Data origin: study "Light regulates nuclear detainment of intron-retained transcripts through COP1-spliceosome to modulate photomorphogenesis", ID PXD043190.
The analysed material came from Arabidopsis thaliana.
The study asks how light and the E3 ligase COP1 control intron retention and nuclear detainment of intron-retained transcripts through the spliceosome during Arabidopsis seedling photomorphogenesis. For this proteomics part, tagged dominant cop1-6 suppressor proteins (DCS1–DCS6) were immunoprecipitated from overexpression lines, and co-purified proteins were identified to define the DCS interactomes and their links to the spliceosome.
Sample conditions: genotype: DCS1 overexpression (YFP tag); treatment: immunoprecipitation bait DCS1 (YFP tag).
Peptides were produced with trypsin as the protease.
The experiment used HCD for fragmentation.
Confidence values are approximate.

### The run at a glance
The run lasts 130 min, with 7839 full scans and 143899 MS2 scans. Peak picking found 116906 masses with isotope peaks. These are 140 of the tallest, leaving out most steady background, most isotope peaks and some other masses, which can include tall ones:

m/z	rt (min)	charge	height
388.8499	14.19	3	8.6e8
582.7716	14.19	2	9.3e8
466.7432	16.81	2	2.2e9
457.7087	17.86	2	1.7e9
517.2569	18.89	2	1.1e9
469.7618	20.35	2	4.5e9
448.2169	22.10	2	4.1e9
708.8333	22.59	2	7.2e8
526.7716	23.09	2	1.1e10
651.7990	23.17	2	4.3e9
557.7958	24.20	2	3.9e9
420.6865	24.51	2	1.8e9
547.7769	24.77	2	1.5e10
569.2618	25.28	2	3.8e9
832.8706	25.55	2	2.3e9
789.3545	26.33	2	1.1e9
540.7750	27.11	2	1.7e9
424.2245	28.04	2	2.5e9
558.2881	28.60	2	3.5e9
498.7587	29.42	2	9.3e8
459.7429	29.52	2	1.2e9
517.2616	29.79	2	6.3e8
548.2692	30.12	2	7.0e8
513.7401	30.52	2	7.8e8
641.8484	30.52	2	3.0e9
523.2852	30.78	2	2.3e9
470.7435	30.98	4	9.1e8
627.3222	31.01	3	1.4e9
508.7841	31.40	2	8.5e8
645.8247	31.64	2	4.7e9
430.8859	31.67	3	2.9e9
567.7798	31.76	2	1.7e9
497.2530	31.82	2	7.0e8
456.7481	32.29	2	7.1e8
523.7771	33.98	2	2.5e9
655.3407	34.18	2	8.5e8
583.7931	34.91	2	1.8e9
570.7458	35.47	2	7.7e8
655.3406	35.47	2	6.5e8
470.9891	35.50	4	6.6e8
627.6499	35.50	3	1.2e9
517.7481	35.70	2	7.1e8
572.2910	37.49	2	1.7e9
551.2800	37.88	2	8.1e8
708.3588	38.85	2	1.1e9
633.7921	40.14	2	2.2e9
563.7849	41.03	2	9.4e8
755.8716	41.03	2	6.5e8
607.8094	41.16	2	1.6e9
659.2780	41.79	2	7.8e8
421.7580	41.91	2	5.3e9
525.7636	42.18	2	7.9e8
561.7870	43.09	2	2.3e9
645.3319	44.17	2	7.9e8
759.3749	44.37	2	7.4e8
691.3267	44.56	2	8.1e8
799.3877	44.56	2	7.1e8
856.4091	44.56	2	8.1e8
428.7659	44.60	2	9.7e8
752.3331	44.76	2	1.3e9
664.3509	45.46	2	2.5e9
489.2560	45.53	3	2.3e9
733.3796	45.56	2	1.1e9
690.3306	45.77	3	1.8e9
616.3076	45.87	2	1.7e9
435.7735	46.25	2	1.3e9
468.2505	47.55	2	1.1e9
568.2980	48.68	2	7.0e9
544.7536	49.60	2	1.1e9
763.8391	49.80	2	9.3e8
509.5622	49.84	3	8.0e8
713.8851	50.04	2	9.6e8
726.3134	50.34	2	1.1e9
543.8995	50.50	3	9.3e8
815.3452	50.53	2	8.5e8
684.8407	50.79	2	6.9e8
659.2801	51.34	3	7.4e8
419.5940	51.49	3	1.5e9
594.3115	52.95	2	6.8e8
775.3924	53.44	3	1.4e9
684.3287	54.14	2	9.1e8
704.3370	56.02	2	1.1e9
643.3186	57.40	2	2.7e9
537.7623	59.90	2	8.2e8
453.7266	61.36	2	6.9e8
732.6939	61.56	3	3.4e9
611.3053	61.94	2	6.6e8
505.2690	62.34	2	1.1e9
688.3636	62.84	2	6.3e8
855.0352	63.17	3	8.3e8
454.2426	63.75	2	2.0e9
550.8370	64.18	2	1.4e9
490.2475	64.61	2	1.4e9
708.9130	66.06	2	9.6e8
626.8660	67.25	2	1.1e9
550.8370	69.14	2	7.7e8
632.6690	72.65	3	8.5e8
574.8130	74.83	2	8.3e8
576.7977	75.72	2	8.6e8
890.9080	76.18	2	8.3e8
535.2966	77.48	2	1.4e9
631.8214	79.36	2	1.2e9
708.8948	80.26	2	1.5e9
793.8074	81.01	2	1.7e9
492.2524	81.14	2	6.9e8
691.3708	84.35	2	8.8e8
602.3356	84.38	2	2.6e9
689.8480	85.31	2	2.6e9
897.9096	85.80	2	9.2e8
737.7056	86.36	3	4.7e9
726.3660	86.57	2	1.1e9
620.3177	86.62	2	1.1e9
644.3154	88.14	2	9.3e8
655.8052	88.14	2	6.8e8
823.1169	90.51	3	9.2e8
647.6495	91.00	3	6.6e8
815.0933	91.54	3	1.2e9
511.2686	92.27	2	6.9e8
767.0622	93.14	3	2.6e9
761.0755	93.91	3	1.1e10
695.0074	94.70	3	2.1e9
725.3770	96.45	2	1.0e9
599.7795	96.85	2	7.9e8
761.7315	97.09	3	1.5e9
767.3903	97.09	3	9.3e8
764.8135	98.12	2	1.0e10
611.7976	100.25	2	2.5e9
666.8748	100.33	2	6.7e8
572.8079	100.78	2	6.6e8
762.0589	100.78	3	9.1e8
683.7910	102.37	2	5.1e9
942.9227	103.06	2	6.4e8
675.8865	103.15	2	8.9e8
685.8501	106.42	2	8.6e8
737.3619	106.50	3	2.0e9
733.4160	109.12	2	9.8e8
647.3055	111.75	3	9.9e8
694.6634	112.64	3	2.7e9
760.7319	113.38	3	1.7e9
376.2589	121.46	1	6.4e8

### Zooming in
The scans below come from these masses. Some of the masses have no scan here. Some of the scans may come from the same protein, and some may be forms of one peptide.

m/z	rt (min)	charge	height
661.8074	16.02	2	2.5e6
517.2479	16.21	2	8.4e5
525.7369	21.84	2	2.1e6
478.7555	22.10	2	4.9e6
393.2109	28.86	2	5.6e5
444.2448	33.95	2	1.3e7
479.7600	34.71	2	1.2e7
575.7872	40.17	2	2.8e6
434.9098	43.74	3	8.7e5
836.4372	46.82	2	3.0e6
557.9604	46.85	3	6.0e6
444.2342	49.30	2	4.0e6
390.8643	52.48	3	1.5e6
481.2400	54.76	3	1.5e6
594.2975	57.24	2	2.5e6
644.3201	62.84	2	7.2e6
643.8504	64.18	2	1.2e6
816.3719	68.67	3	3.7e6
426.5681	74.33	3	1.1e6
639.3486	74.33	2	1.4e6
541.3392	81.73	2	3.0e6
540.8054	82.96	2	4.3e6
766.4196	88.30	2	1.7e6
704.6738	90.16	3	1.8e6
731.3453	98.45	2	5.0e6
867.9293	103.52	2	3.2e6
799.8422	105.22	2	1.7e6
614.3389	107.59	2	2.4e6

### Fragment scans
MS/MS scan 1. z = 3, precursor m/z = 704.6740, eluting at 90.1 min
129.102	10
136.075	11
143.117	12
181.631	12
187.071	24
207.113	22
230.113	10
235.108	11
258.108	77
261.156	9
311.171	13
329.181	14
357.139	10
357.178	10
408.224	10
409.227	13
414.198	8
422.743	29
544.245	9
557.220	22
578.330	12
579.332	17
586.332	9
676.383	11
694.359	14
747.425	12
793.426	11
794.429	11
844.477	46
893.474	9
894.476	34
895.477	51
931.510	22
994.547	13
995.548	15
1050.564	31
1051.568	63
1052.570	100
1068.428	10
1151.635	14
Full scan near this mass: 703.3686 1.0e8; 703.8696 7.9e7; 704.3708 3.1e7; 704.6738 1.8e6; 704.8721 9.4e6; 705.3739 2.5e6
Proposed peptides:
1. SFYNPGSDAEISPATSLVEK	very likely
Protein: 1-aminocyclopropane-1-carboxylate oxidase 2 (ACO2, Q41931)
Ion assignments: y6 = 676.383; y7 = 747.425; y8 = 844.477; y8^2 = 422.743; y9 = 931.510; b2 = 235.108; b10 = 1068.428; y1-H2O = 129.102; a2 = 207.113; int PGSD = 357.139; int SPAT = 357.178; int PGSDAE = 557.220; immonium Y = 136.075

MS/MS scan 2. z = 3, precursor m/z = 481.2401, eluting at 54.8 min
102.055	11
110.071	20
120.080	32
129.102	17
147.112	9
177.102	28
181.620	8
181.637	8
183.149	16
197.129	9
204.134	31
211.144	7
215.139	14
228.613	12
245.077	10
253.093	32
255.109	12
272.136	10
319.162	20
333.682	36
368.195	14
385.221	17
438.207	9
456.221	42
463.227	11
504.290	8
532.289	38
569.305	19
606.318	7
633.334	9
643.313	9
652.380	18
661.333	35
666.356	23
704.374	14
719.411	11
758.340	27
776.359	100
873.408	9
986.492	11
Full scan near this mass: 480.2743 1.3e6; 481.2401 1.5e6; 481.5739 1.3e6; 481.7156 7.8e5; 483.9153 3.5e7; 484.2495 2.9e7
Proposed peptides:
1. DRLFEDPLHDGK	near certain
Protein: Probable galactinol--sucrose galactosyltransferase 5 (RFS5, Q9FND9)
Ion assignments: y1 = 147.112; y2 = 204.134; y3 = 319.162; y4 = 456.221; y4^2 = 228.613; y5 = 569.305; y6 = 666.356; y6^2 = 333.682; b2 = 272.136; b3 = 385.221; b4 = 532.289; b5 = 661.333; b6 = 776.359; b7 = 873.408; b8 = 986.492; y1-H2O = 129.102; y4-H2O = 438.207; b2-NH3 = 255.109; b3-NH3 = 368.195; b5-H2O = 643.313; b6-H2O = 758.340; a4 = 504.290; a5 = 633.334; int PL-CO = 183.149; int PL = 211.144; int ED = 245.077; int HD = 253.093; int DPLH = 463.227; immonium E = 102.055; immonium H = 110.071; immonium F = 120.080

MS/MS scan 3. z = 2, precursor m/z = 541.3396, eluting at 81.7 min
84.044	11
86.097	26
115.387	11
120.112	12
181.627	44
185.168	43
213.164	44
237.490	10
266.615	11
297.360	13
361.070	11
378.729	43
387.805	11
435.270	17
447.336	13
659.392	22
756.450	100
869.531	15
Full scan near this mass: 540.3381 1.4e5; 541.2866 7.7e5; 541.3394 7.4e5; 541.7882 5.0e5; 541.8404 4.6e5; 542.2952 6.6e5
Proposed peptides:
1. LVLPNGSILR	very likely
Protein: Probable galactinol--sucrose galactosyltransferase 5 (RFS5, Q9FND9)
Ion assignments: y6 = 659.392; y7 = 756.450; y7^2 = 378.729; y8 = 869.531; y8^2 = 435.270; b2 = 213.164; a2 = 185.168; immonium L/I = 86.097

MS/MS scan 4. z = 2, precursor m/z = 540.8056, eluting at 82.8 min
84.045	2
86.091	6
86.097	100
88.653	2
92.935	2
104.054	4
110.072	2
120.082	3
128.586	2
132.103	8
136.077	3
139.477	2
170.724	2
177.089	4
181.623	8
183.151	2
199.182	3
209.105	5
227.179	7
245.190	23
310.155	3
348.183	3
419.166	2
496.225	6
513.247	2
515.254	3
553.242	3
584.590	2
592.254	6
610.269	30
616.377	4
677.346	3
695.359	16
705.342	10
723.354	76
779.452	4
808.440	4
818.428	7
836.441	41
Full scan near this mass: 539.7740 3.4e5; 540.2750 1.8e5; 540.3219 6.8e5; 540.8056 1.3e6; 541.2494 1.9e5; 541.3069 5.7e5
Proposed peptides:
1. AHTDAGGIILL	likely
2. AHTDAGGLILL	long shot
These differ only by I and L, which have the same mass.
Protein: 1-aminocyclopropane-1-carboxylate oxidase 2 (ACO2, Q41931) (or a close relative)
Ion assignments (first sequence): y1 = 132.103; y2 = 245.190; b2 = 209.105; b3 = 310.155; b5 = 496.225; b6 = 553.242; b7 = 610.269; b8 = 723.354; b9 = 836.441; y2-H2O = 227.179; b7-H2O = 592.254; b8-H2O = 705.342; b9-H2O = 818.428; a8 = 695.359; a9 = 808.440; immonium L/I = 86.097; immonium H = 110.072

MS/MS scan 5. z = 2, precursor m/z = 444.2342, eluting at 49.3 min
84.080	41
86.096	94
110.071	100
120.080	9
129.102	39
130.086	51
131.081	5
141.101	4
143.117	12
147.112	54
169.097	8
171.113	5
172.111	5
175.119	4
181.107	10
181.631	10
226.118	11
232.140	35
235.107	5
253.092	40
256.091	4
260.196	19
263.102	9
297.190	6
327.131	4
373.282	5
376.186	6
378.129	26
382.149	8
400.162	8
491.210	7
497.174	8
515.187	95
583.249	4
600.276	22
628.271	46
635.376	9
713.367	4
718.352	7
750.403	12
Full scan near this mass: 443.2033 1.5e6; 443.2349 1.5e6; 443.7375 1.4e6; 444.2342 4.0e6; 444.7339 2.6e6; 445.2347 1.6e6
Proposed peptides:
1. HDFDLLK	near certain
Protein: Probable galactinol--sucrose galactosyltransferase 5 (RFS5, Q9FND9)
Ion assignments: y1 = 147.112; y2 = 260.196; y3 = 373.282; y5 = 635.376; y6 = 750.403; b2 = 253.092; b3 = 400.162; b4 = 515.187; b5 = 628.271; y1-H2O = 129.102; y1-NH3 = 130.086; b3-H2O = 382.149; b4-H2O = 497.174; a5 = 600.276; int DF-CO = 235.107; int DF = 263.102; int FDL = 376.186; int DFD = 378.129; int DFDL = 491.210; immonium K-NH3 = 84.080; immonium L/I = 86.096; immonium H = 110.071; immonium F = 120.080

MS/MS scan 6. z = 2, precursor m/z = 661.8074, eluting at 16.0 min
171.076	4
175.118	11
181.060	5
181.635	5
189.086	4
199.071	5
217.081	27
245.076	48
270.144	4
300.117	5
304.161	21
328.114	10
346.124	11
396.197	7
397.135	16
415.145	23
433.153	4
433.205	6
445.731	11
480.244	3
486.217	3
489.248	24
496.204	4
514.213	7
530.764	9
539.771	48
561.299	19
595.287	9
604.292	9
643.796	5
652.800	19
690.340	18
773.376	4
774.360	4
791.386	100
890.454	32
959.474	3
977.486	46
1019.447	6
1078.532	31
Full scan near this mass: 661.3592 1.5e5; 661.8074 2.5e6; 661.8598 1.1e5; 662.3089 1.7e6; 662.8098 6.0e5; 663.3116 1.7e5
Proposed peptides:
1. DETSVTEKEER	near certain
Protein: Mevalonate kinase (At5g27450, P46086)
Ion assignments: y1 = 175.118; y2 = 304.161; y3 = 433.205; y4 = 561.299; y5 = 690.340; y6 = 791.386; y6^2 = 396.197; y7 = 890.454; y7^2 = 445.731; y8 = 977.486; y8^2 = 489.248; y9 = 1078.532; y9^2 = 539.771; y10^2 = 604.292; b2 = 245.076; b3 = 346.124; b4 = 433.153; b9 = 1019.447; y6-H2O = 773.376; y6-NH3 = 774.360; y8-H2O = 959.474; y8-H2O^2 = 480.244; y9-H2O^2 = 530.764; y10-H2O^2 = 595.287; b3-H2O = 328.114; b4-H2O = 415.145; b5-H2O = 514.213; a2 = 217.081; prec-H2O^2 = 652.800; int TS-H2O = 171.076; int TS = 189.086

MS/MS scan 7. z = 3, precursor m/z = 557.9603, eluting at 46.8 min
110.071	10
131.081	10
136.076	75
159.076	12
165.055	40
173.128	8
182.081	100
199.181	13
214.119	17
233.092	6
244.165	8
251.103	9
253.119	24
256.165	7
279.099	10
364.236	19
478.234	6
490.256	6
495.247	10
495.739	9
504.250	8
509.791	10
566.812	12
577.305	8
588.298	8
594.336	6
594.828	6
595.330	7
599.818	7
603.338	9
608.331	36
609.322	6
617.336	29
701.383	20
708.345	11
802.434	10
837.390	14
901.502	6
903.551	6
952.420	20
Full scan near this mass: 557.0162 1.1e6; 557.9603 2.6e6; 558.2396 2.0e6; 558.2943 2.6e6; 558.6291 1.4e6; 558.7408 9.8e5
Proposed peptides:
1. IIHGKPSGIDNTVSAY	very likely
Protein: Mevalonate kinase (At5g27450, P46086)
Ion assignments: y1 = 182.081; y2 = 253.119; b3 = 364.236; b9 = 903.551; b10^2 = 509.791; b11^2 = 566.812; b12^2 = 617.336; b12-H2O^2 = 608.331; b14-H2O^2 = 701.383; a2 = 199.181; int SA-CO = 131.081; int SA = 159.076; immonium H = 110.071; immonium Y = 136.076

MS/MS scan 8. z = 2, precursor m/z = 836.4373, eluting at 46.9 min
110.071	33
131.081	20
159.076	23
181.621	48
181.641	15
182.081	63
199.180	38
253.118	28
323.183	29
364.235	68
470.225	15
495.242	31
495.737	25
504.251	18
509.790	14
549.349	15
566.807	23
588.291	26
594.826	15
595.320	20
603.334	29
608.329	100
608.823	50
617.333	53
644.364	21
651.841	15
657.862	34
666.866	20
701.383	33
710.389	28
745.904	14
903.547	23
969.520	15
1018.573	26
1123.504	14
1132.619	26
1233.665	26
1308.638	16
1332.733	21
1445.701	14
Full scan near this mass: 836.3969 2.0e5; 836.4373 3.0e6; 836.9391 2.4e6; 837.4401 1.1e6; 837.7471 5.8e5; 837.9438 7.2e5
Same neutral mass as scan 7, in a different charge state and at about the same time. The peaks in common include scan 7's b3, b9, b10^2, b11^2, b12^2, y1 and y2.
Proposed peptides:
1. IIHGKPSGIDNTVSAY	near certain
Protein: Mevalonate kinase (At5g27450, P46086)
Ion assignments: y1 = 182.081; y2 = 253.118; y13 = 1308.638; y14 = 1445.701; b3 = 364.235; b5 = 549.349; b9 = 903.547; b10 = 1018.573; b10^2 = 509.790; b11 = 1132.619; b11^2 = 566.807; b12 = 1233.665; b12^2 = 617.333; b13 = 1332.733; b13^2 = 666.866; b14^2 = 710.389; b15^2 = 745.904; b12-H2O^2 = 608.329; b12-NH3^2 = 608.823; b13-H2O^2 = 657.862; b14-H2O^2 = 701.383; a2 = 199.180; int SA-CO = 131.081; int SA = 159.076; int HGK = 323.183; int PSGID = 470.225; immonium H = 110.071

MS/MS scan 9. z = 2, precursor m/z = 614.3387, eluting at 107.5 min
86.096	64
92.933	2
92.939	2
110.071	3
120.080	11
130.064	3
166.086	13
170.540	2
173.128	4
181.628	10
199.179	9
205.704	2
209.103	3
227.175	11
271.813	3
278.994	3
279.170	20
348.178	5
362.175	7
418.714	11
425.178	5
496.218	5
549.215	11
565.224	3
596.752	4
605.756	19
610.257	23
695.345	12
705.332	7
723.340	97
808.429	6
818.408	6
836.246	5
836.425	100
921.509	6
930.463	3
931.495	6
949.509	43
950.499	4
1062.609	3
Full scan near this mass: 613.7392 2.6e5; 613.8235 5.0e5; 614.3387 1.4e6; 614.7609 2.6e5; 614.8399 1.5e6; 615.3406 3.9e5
Proposed peptides:
1. AHTDAGGIILLF	likely
2. AHTDAGGLILLF	long shot
These differ only by I and L, which have the same mass.
Protein: 1-aminocyclopropane-1-carboxylate oxidase 2 (ACO2, Q41931) (or a close relative)
Ion assignments (first sequence): y1 = 166.086; y2 = 279.170; b2 = 209.103; b4 = 425.178; b5 = 496.218; b7 = 610.257; b8 = 723.340; b8^2 = 362.175; b9 = 836.425; b9^2 = 418.714; b10 = 949.509; b8-H2O = 705.332; b9-H2O = 818.408; b10-H2O = 931.495; a8 = 695.345; a9 = 808.429; a10 = 921.509; int II-CO = 199.179; int II = 227.175; immonium L/I = 86.096; immonium H = 110.071; immonium F = 120.080

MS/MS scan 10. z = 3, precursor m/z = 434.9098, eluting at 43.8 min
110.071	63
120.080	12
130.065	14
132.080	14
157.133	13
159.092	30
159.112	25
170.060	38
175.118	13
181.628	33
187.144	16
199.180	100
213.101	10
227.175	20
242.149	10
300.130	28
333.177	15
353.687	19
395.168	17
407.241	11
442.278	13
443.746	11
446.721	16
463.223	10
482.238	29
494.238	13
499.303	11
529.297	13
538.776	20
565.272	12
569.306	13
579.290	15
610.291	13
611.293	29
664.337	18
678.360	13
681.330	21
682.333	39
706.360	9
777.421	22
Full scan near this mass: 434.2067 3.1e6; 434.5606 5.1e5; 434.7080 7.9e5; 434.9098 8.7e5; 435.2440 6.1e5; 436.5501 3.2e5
Proposed peptides:
1. IILAGEHAVVHGS	near certain
Protein: Mevalonate kinase (At5g27450, P46086)
Ion assignments: y3 = 300.130; y6 = 569.306; y7 = 706.360; y7^2 = 353.687; y9^2 = 446.721; y10^2 = 482.238; y11^2 = 538.776; b2 = 227.175; a2 = 199.180; int LAG = 242.149; int AGEH = 395.168; int HAVV = 407.241; immonium H = 110.071

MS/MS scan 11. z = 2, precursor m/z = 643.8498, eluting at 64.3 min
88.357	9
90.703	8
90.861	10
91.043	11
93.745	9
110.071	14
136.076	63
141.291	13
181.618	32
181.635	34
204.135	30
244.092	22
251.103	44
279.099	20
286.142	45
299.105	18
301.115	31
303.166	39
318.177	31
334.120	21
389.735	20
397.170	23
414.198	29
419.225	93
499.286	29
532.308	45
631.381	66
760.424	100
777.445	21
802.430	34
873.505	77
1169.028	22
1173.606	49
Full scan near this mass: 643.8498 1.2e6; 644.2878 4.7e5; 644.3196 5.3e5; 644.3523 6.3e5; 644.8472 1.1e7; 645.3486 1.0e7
Proposed peptides:
1. LGDQLEVITNGK	near certain
Protein: 1-aminocyclopropane-1-carboxylate oxidase 2 (ACO2, Q41931) (or a close relative)
Ion assignments: y2 = 204.135; y3 = 318.177; y4 = 419.225; y5 = 532.308; y6 = 631.381; y7 = 760.424; y8 = 873.505; y11 = 1173.606; b3 = 286.142; b4 = 414.198; b4-NH3 = 397.170; int DQ = 244.092; int GDQ = 301.115

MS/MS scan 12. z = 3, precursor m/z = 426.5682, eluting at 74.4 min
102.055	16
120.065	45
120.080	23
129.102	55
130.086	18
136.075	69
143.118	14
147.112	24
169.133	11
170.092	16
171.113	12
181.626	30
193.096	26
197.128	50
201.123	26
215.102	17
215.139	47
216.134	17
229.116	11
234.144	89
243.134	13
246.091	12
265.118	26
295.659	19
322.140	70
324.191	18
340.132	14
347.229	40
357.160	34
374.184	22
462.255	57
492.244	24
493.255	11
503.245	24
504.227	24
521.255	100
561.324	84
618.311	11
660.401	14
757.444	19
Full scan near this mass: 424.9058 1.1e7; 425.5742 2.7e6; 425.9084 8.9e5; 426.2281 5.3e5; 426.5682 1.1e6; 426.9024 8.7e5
Proposed peptides:
1. NMKFPVVDLSK	near certain
Protein: 1-aminocyclopropane-1-carboxylate oxidase 2 (ACO2, Q41931)
Ion assignments: y1 = 147.112; y2 = 234.144; y3 = 347.229; y4 = 462.255; y5 = 561.324; y7 = 757.444; b2 = 246.091; b3 = 374.184; b4 = 521.255; b5 = 618.311; y1-H2O = 129.102; y1-NH3 = 130.086; y2-H2O = 216.134; b3-NH3 = 357.160; b4-H2O = 503.245; b4-NH3 = 504.227; int PV-CO = 169.133; int PV = 197.128; int LS = 201.123; int VD = 215.102; int DL = 229.116; immonium F = 120.080

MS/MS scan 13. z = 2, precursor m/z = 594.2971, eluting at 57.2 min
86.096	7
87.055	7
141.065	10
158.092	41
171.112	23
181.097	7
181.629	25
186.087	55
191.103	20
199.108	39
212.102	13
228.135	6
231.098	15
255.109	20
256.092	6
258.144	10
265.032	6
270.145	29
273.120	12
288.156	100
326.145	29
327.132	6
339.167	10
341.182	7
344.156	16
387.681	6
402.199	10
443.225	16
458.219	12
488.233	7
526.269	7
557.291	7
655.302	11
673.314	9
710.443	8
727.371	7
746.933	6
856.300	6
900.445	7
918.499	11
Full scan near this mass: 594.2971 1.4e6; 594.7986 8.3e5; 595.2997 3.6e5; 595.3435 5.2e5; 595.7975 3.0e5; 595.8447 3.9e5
Proposed peptides:
1. NASAVTELNPTA	near certain
Protein: 1-aminocyclopropane-1-carboxylate oxidase 2 (ACO2, Q41931)
Ion assignments: y2 = 191.103; y3 = 288.156; y4 = 402.199; b2 = 186.087; b3 = 273.120; b4 = 344.156; b5 = 443.225; b7 = 673.314; b9 = 900.445; y3-H2O = 270.145; b3-H2O = 255.109; b3-NH3 = 256.092; b4-H2O = 326.145; b4-NH3 = 327.132; b7-H2O = 655.302; a1 = 87.055; a2 = 158.092; int AV = 171.112; int PT-H2O = 181.097; int PT = 199.108; int NP = 212.102; int LN = 228.135; int TE = 231.098; int SAV = 258.144; immonium L/I = 86.096

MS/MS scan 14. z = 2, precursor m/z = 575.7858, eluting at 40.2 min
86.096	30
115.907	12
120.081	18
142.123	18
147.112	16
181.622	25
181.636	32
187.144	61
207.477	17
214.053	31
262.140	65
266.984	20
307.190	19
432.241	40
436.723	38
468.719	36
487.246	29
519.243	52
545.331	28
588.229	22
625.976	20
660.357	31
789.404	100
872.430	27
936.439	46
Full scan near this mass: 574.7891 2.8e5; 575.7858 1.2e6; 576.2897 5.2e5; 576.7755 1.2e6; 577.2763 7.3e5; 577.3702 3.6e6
Proposed peptides:
1. LTM[+15.9949]EDLAVDK	near certain
Protein: Probable galactinol--sucrose galactosyltransferase 5 (RFS5, Q9FND9)
Ion assignments: y1 = 147.112; y2 = 262.140; y4 = 432.241; y5 = 545.331; y6 = 660.357; y7 = 789.404; y8 = 936.439; y8^2 = 468.719; y9^2 = 519.243; y8-CH4SO^2 = 436.723; y9-CH4SO^2 = 487.246; b5-H2O = 588.229; a2 = 187.144; immonium L/I = 86.096

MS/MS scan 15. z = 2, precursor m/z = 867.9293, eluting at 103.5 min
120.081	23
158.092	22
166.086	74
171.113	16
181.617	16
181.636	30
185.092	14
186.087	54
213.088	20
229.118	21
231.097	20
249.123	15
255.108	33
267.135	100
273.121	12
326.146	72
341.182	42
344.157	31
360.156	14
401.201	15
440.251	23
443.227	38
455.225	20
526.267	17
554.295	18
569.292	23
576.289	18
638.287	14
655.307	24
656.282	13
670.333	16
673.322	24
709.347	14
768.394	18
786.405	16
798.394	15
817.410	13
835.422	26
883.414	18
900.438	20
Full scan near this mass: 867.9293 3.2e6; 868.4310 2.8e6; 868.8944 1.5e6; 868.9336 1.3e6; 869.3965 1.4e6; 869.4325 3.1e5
Compared with scan 13, this peptide measures about 547.26 Da heavier. Shared peaks include that scan's b2, b3, b4, b5, b7 and b9. Moved by the same mass: scan 13's y3 to 835.422 (y8 here).
Proposed peptides:
1. NASAVTELNPTAAVETF	near certain
Protein: 1-aminocyclopropane-1-carboxylate oxidase 2 (ACO2, Q41931)
Ion assignments: y1 = 166.086; y2 = 267.135; y8 = 835.422; b2 = 186.087; b3 = 273.121; b4 = 344.157; b5 = 443.227; b7 = 673.322; b8 = 786.405; b9 = 900.438; y2-H2O = 249.123; y8-H2O = 817.410; b3-H2O = 255.108; b4-H2O = 326.146; b6-H2O = 526.267; b7-H2O = 655.307; b7-NH3 = 656.282; b8-H2O = 768.394; b9-NH3 = 883.414; a2 = 158.092; int AV = 171.113; int TE-H2O = 213.088; int VE = 229.118; int TE = 231.097; int PTAA = 341.182; int AVTE = 401.201; int PTAAV = 440.251; int PTAAVE = 569.292; immonium F = 120.081

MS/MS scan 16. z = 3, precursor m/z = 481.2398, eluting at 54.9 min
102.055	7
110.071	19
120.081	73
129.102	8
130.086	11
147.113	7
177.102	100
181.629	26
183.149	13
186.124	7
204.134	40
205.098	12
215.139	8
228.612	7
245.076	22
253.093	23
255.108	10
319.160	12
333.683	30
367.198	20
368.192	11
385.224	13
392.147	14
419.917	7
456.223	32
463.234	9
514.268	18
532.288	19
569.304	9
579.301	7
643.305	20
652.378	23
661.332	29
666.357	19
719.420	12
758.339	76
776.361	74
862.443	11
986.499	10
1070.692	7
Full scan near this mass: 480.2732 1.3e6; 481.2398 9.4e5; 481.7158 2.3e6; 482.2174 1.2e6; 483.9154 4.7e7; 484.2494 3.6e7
Same precursor as scan 2 and at about the same time. Recurring here: scan 2's y1, y2, y3, y4, y4^2, y5, y6 and y6^2.
Proposed peptides:
1. DRLFEDPLHDGK	near certain
Protein: Probable galactinol--sucrose galactosyltransferase 5 (RFS5, Q9FND9)
Ion assignments: y1 = 147.113; y2 = 204.134; y3 = 319.160; y4 = 456.223; y4^2 = 228.612; y5 = 569.304; y6 = 666.357; y6^2 = 333.683; b3 = 385.224; b4 = 532.288; b5 = 661.332; b6 = 776.361; b8 = 986.499; y1-H2O = 129.102; y1-NH3 = 130.086; y2-H2O = 186.124; b2-NH3 = 255.108; b3-NH3 = 368.192; b4-H2O = 514.268; b6-H2O = 758.339; int ED = 245.076; int HD = 253.093; int FED = 392.147; int DPLH = 463.234; immonium E = 102.055; immonium H = 110.071; immonium F = 120.081

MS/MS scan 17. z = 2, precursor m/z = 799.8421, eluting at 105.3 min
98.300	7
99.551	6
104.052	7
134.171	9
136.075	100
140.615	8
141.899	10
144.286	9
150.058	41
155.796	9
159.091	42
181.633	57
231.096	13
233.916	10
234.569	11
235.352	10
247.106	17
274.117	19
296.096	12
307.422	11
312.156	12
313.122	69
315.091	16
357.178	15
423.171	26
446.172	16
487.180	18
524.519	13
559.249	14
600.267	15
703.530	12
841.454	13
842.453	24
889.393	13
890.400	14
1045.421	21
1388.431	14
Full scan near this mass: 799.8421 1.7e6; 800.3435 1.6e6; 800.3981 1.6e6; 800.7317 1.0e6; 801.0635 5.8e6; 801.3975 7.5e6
Proposed peptides:
1. GSDWLGDQDAIQYM	very likely
Protein: Succinate dehydrogenase [ubiquinone] flavoprotein subunit 1, mitochondrial (SDH1-1, O82663) (or a close relative)
Ion assignments: y1 = 150.058; y2 = 313.122; b4 = 446.172; b5 = 559.249; b10 = 1045.421; y3-H2O = 423.171; immonium M = 104.052; immonium Y = 136.075; immonium W = 159.091

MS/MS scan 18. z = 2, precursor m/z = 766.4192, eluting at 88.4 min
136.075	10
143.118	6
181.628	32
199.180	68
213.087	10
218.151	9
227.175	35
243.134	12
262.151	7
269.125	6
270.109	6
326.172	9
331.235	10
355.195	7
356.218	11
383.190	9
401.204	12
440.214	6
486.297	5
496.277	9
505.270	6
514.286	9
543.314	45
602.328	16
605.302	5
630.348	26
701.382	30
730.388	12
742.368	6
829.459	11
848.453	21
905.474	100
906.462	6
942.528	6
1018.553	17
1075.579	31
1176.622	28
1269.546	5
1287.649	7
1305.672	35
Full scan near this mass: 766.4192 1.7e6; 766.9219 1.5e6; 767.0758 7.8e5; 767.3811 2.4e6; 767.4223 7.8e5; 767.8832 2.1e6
Proposed peptides:
1. IIETGIGFASPDLAK	near certain
Protein: Probable galactinol--sucrose galactosyltransferase 5 (RFS5, Q9FND9)
Ion assignments: y2 = 218.151; y3 = 331.235; y5 = 543.314; y6 = 630.348; y7 = 701.382; y8 = 848.453; y9 = 905.474; y10 = 1018.553; y11 = 1075.579; y12 = 1176.622; y13 = 1305.672; b2 = 227.175; b3 = 356.218; b5 = 514.286; y13-H2O = 1287.649; b5-H2O = 496.277; a2 = 199.180; int PD = 213.087; int IE = 243.134; int PDL = 326.172; int IETG = 401.204

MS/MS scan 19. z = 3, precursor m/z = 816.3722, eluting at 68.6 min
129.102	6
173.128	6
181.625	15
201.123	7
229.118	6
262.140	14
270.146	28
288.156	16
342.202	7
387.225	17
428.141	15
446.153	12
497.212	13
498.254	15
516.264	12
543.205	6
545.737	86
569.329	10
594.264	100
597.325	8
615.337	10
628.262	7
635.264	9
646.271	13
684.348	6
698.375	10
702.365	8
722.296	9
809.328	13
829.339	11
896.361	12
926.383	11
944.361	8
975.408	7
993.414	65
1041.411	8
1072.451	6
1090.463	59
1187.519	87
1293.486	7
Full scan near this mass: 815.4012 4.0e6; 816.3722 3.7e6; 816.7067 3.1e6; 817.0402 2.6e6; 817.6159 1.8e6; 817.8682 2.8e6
Proposed peptides:
1. SSLVEVSIGGESDPPPSSSGSGGDDK	near certain
Protein: Plastid-lipid-associated protein 6, chloroplastic (PAP6, Q9LW57)
Ion assignments: y2 = 262.140; y7 = 635.264; y8 = 722.296; y9 = 809.328; y10 = 896.361; y11 = 993.414; y11^2 = 497.212; y12 = 1090.463; y12^2 = 545.737; y13 = 1187.519; y13^2 = 594.264; b3 = 288.156; b4 = 387.225; b5 = 516.264; b6 = 615.337; b7 = 702.365; y1-H2O = 129.102; y11-H2O = 975.408; y12-H2O = 1072.451; b3-H2O = 270.146; b5-H2O = 498.254; b6-H2O = 597.325; int SL-CO = 173.128; int SL = 201.123; int VE = 229.118; int LVE = 342.202

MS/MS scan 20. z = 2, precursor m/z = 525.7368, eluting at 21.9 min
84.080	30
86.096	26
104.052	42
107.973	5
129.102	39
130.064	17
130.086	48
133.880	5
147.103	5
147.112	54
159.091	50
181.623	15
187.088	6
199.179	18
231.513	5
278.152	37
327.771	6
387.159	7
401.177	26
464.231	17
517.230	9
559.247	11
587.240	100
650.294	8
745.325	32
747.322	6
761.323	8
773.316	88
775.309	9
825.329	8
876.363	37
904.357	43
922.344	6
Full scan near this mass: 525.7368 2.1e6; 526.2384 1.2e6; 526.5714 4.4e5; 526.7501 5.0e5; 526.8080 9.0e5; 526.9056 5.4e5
Proposed peptides:
1. REDGEWMK	very likely
Protein: Succinate dehydrogenase [ubiquinone] flavoprotein subunit 1, mitochondrial (SDH1-1, O82663)
Ion assignments: y1 = 147.112; y2 = 278.152; y3 = 464.231; y5 = 650.294; b3 = 401.177; b5 = 587.240; b6 = 773.316; b6^2 = 387.159; b7 = 904.357; y1-H2O = 129.102; y1-NH3 = 130.086; a5 = 559.247; a6 = 745.325; a7 = 876.363; immonium K-NH3 = 84.080; immonium M = 104.052; immonium W = 159.091

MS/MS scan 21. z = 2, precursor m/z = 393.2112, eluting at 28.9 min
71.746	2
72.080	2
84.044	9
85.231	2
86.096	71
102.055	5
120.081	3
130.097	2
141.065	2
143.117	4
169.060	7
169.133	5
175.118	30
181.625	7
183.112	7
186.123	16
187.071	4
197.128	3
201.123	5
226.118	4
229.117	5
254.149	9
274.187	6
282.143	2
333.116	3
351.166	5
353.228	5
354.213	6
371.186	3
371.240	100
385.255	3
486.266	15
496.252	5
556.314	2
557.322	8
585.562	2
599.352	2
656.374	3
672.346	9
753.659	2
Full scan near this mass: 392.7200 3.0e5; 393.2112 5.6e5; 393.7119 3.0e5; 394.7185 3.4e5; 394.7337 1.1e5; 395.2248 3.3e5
Proposed peptides:
1. [+42.0106]-SGLDPVR	near certain
Protein: Isoform 3 of E3 ubiquitin-protein ligase APD1 (APD1, Q0WS06-3)
Ion assignments: y1 = 175.118; y2 = 274.187; y3 = 371.240; y4 = 486.266; y5 = 599.352; y6 = 656.374; b2 = 187.071; y3-H2O = 353.228; y3-NH3 = 354.213; b2-H2O = 169.060; b3-H2O = 282.143; a1 = 102.055; int PV-CO = 169.133; int PV = 197.128; int LD-CO = 201.123; int LD = 229.117; immonium V = 72.080; immonium L/I = 86.096

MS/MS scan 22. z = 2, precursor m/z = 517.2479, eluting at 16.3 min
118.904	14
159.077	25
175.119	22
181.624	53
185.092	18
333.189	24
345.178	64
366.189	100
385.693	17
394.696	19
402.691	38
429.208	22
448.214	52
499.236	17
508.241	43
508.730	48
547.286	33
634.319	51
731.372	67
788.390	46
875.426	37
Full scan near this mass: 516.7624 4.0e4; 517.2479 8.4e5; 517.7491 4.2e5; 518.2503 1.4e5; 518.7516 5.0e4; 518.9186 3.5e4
Proposed peptides:
1. ASSGPSVDSAR	near certain
Protein: 26S proteasome non-ATPase regulatory subunit 2 homolog B (RPN1B, Q6XJG8)
Ion assignments: y1 = 175.119; y3 = 333.189; y4 = 448.214; y5 = 547.286; y6 = 634.319; y7 = 731.372; y7^2 = 366.189; y8 = 788.390; y8^2 = 394.696; y9 = 875.426; b2 = 159.077; y8-H2O^2 = 385.693; y9-H2O^2 = 429.208; prec-H2O^2 = 508.241; prec-NH3^2 = 508.730; int PS = 185.092

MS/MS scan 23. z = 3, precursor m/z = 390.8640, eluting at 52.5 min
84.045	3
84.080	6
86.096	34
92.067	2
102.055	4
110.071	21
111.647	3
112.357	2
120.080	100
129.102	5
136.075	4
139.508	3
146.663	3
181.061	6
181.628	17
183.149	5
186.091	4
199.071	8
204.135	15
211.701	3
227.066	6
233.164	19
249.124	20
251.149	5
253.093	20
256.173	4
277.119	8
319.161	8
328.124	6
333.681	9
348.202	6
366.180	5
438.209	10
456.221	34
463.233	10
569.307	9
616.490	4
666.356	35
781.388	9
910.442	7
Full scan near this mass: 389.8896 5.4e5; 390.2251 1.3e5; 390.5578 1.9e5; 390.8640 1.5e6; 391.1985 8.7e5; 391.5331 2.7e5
Against scan 16, the neutral mass is about 271.13 Da lighter. The peaks in common include scan 16's y2, y3, y4, y5, y6 and y6^2.
Proposed peptides:
1. LFEDPLHDGK	near certain
Protein: Probable galactinol--sucrose galactosyltransferase 5 (RFS5, Q9FND9)
Ion assignments: y2 = 204.135; y3 = 319.161; y4 = 456.221; y5 = 569.307; y6 = 666.356; y6^2 = 333.681; y7 = 781.388; y8 = 910.442; y1-H2O = 129.102; y4-H2O = 438.209; a2 = 233.164; int FE-CO = 249.124; int LH = 251.149; int HD = 253.093; int FE = 277.119; int PLH = 348.202; int LHD = 366.180; int DPLH = 463.233; immonium E-H2O = 84.045; immonium K-NH3 = 84.080; immonium L/I = 86.096; immonium E = 102.055; immonium H = 110.071; immonium F = 120.080

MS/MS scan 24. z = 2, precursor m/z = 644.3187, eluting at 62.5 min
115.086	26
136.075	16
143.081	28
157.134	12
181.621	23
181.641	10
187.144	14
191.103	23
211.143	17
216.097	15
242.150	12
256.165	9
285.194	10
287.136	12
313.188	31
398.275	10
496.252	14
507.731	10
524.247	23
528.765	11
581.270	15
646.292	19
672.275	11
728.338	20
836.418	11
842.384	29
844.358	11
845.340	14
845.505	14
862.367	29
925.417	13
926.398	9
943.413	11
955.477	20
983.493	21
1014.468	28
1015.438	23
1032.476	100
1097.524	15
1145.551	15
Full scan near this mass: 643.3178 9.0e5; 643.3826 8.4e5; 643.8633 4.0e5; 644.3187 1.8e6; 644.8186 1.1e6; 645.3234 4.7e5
Proposed peptides:
1. AAIGLSEHGFNTA	near certain
Protein: Succinate dehydrogenase [ubiquinone] flavoprotein subunit 1, mitochondrial (SDH1-1, O82663) (or a close relative)
Ion assignments: y2 = 191.103; y6 = 646.292; y8 = 862.367; y10 = 1032.476; y11 = 1145.551; b2 = 143.081; b3 = 256.165; b4 = 313.188; b9 = 836.418; b10 = 983.493; b11 = 1097.524; y3-H2O = 287.136; y8-H2O = 844.358; y8-NH3 = 845.340; y10-H2O = 1014.468; y10-NH3 = 1015.438; y10-H2O^2 = 507.731; a2 = 115.086; a4 = 285.194; int NT = 216.097; int AIG = 242.150

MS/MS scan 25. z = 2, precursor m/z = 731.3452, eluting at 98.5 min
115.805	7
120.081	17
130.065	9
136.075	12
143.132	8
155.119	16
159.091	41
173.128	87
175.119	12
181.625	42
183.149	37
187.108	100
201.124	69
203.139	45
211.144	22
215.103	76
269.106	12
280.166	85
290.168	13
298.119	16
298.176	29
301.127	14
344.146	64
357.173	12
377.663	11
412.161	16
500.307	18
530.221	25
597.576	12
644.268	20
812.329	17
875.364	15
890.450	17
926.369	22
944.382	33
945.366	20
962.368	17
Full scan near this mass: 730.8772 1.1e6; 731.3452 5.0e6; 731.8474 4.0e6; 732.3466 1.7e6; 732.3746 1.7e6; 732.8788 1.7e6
Proposed peptides:
1. DVEWNSGSSPISIA	near certain
Protein: Probable galactinol--sucrose galactosyltransferase 5 (RFS5, Q9FND9)
Ion assignments: y2 = 203.139; y3 = 290.168; y5 = 500.307; b2 = 215.103; b3 = 344.146; b4 = 530.221; b5 = 644.268; b8 = 875.364; b9-H2O = 944.382; b9-NH3 = 945.366; a2 = 187.108; int IS-CO = 173.128; int PI-CO = 183.149; int IS = 201.124; int PI = 211.144; int SPI-H2O = 280.166; int SPI = 298.176; int WN = 301.127; immonium W = 159.091

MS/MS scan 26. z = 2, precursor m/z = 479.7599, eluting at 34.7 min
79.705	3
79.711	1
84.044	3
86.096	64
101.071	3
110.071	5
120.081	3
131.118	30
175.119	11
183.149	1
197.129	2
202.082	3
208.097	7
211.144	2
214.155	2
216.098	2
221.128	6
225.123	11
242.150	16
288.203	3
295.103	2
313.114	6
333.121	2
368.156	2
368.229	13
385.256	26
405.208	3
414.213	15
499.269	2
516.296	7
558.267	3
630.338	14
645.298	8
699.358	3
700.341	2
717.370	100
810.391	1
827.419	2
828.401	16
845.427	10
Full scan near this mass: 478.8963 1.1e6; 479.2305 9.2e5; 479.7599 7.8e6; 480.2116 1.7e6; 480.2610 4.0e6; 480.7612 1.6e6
Proposed peptides:
1. LQSNMPLR	near certain
Protein: Mevalonate kinase (At5g27450, P46086)
Ion assignments: y1 = 175.119; y2 = 288.203; y3 = 385.256; y4 = 516.296; y5 = 630.338; y6 = 717.370; y7 = 845.427; b2 = 242.150; y3-NH3 = 368.229; y4-NH3 = 499.269; y6-H2O = 699.358; y6-NH3 = 700.341; y7-H2O = 827.419; y7-NH3 = 828.401; y7-H2O^2 = 414.213; b2-NH3 = 225.123; a2 = 214.155; int PL-CO = 183.149; int SN = 202.082; int PL = 211.144; int QS = 216.098; int SNM = 333.121; immonium Q-NH3 = 84.044; immonium L/I = 86.096; immonium Q = 101.071

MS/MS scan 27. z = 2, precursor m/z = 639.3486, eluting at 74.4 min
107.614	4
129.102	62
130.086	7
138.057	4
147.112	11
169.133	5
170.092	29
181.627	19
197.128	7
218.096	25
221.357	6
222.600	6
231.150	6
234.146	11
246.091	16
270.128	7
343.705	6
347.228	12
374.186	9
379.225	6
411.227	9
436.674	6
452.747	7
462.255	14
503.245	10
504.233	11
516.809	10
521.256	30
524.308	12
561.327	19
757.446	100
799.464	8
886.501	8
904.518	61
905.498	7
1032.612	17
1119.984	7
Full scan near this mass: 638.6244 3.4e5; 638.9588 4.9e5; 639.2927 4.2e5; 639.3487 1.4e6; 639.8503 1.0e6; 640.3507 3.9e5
Same neutral mass as scan 12, at another charge and at about the same time. The peaks in common include that scan's b3, b4, y1, y2, y3, y4, y5 and y7.
Proposed peptides:
1. NMKFPVVDLSK	near certain
Protein: 1-aminocyclopropane-1-carboxylate oxidase 2 (ACO2, Q41931)
Ion assignments: y1 = 147.112; y2 = 234.146; y3 = 347.228; y4 = 462.255; y5 = 561.327; y7 = 757.446; y7^2 = 379.225; y8 = 904.518; y9 = 1032.612; y9^2 = 516.809; b2 = 246.091; b3 = 374.186; b4 = 521.256; y1-H2O = 129.102; y1-NH3 = 130.086; y8-H2O = 886.501; b4-H2O = 503.245; b4-NH3 = 504.233; a2 = 218.096; int PV-CO = 169.133; int PV = 197.128; int PVVD = 411.227; int PVVDL = 524.308

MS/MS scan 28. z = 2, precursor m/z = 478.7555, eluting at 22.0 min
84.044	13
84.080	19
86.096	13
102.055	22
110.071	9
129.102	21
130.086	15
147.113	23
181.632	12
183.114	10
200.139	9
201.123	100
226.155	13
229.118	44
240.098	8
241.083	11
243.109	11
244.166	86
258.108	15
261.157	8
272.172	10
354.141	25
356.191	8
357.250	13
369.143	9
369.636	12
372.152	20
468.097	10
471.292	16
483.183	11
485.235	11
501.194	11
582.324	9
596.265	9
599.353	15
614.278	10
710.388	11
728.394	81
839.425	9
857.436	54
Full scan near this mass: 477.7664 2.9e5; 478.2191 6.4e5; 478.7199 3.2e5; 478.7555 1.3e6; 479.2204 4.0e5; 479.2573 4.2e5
Proposed peptides:
1. VEEQNLPK	near certain
Protein: Mevalonate kinase (At5g27450, P46086)
Ion assignments: y1 = 147.113; y2 = 244.166; y3 = 357.250; y4 = 471.292; y5 = 599.353; y6 = 728.394; y7 = 857.436; b2 = 229.118; y1-H2O = 129.102; y1-NH3 = 130.086; y2-H2O = 226.155; y5-NH3 = 582.324; y6-H2O = 710.388; y6-NH3^2 = 356.191; y7-H2O = 839.425; a2 = 201.123; int EQ-H2O = 240.098; int QN = 243.109; int EQ = 258.108; int EQN-H2O = 354.141; int EQN = 372.152; int EQNL = 485.235; int EEQN = 501.194; immonium E-H2O = 84.044; immonium K-NH3 = 84.080; immonium L/I = 86.096; immonium E = 102.055

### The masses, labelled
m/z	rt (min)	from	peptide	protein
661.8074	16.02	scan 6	DETSVTEKEER	At5g27450
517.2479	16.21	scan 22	ASSGPSVDSAR	RPN1B
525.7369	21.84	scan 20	REDGEWMK	SDH1-1
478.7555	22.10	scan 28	VEEQNLPK	At5g27450
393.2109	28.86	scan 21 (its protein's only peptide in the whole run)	[+42.0106]-SGLDPVR	APD1 (rests on one peptide)
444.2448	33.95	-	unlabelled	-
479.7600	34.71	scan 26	LQSNMPLR	At5g27450
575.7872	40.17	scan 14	LTM[+15.9949]EDLAVDK	RFS5
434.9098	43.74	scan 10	IILAGEHAVVHGS	At5g27450
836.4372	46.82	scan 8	IIHGKPSGIDNTVSAY	At5g27450
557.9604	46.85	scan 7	IIHGKPSGIDNTVSAY	At5g27450
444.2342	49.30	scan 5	HDFDLLK	RFS5
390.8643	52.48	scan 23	LFEDPLHDGK	RFS5
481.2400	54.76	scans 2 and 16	DRLFEDPLHDGK	RFS5
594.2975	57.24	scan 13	NASAVTELNPTA	ACO2
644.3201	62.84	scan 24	AAIGLSEHGFNTA	SDH1-1 (or a close relative)
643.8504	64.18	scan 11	LGDQLEVITNGK	ACO2 (or a close relative)
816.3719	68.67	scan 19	SSLVEVSIGGESDPPPSSSGSGGDDK	PAP6
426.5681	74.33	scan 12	NMKFPVVDLSK	ACO2
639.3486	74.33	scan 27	NMKFPVVDLSK	ACO2
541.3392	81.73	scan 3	LVLPNGSILR	RFS5
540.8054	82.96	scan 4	AHTDAGGIILL (I or L uncertain)	ACO2 (or a close relative)
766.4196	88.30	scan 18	IIETGIGFASPDLAK	RFS5
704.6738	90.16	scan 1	SFYNPGSDAEISPATSLVEK	ACO2
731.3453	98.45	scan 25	DVEWNSGSSPISIA	RFS5
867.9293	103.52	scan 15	NASAVTELNPTAAVETF	ACO2
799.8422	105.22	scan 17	GSDWLGDQDAIQYM	SDH1-1 (or a close relative)
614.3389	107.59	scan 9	AHTDAGGIILLF (I or L uncertain)	ACO2 (or a close relative)

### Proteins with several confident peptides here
- Scans 1, 4, 9, 11, 12, 13, 15 and 27: 7 peptides of 1-aminocyclopropane-1-carboxylate oxidase 2 (ACO2, Q41931). These scans cover residues 4-14, 179-190, 220-231, 252-271 and 304-320 of its 320 residues. 3 of the peptides could also come from a close relative.
- Scans 2, 3, 5, 14, 16, 18, 23 and 25: 7 peptides of Probable galactinol--sucrose galactosyltransferase 5 (RFS5, Q9FND9). These scans cover residues 368-392, 550-556, 558-567, 577-588 and 638-651 of its 783 residues.
- Scans 6, 7, 8, 10, 26 and 28: 5 peptides of Mevalonate kinase (At5g27450, P46086). These scans cover residues 11-23, 100-107, 195-210, 224-231 and 283-293 of its 378 residues.
- Scans 17, 20 and 24: 3 peptides of Succinate dehydrogenase [ubiquinone] flavoprotein subunit 1, mitochondrial (SDH1-1, O82663). These scans cover residues 64-76, 117-130 and 590-597 of its 634 residues. 2 of the peptides could also come from a close relative.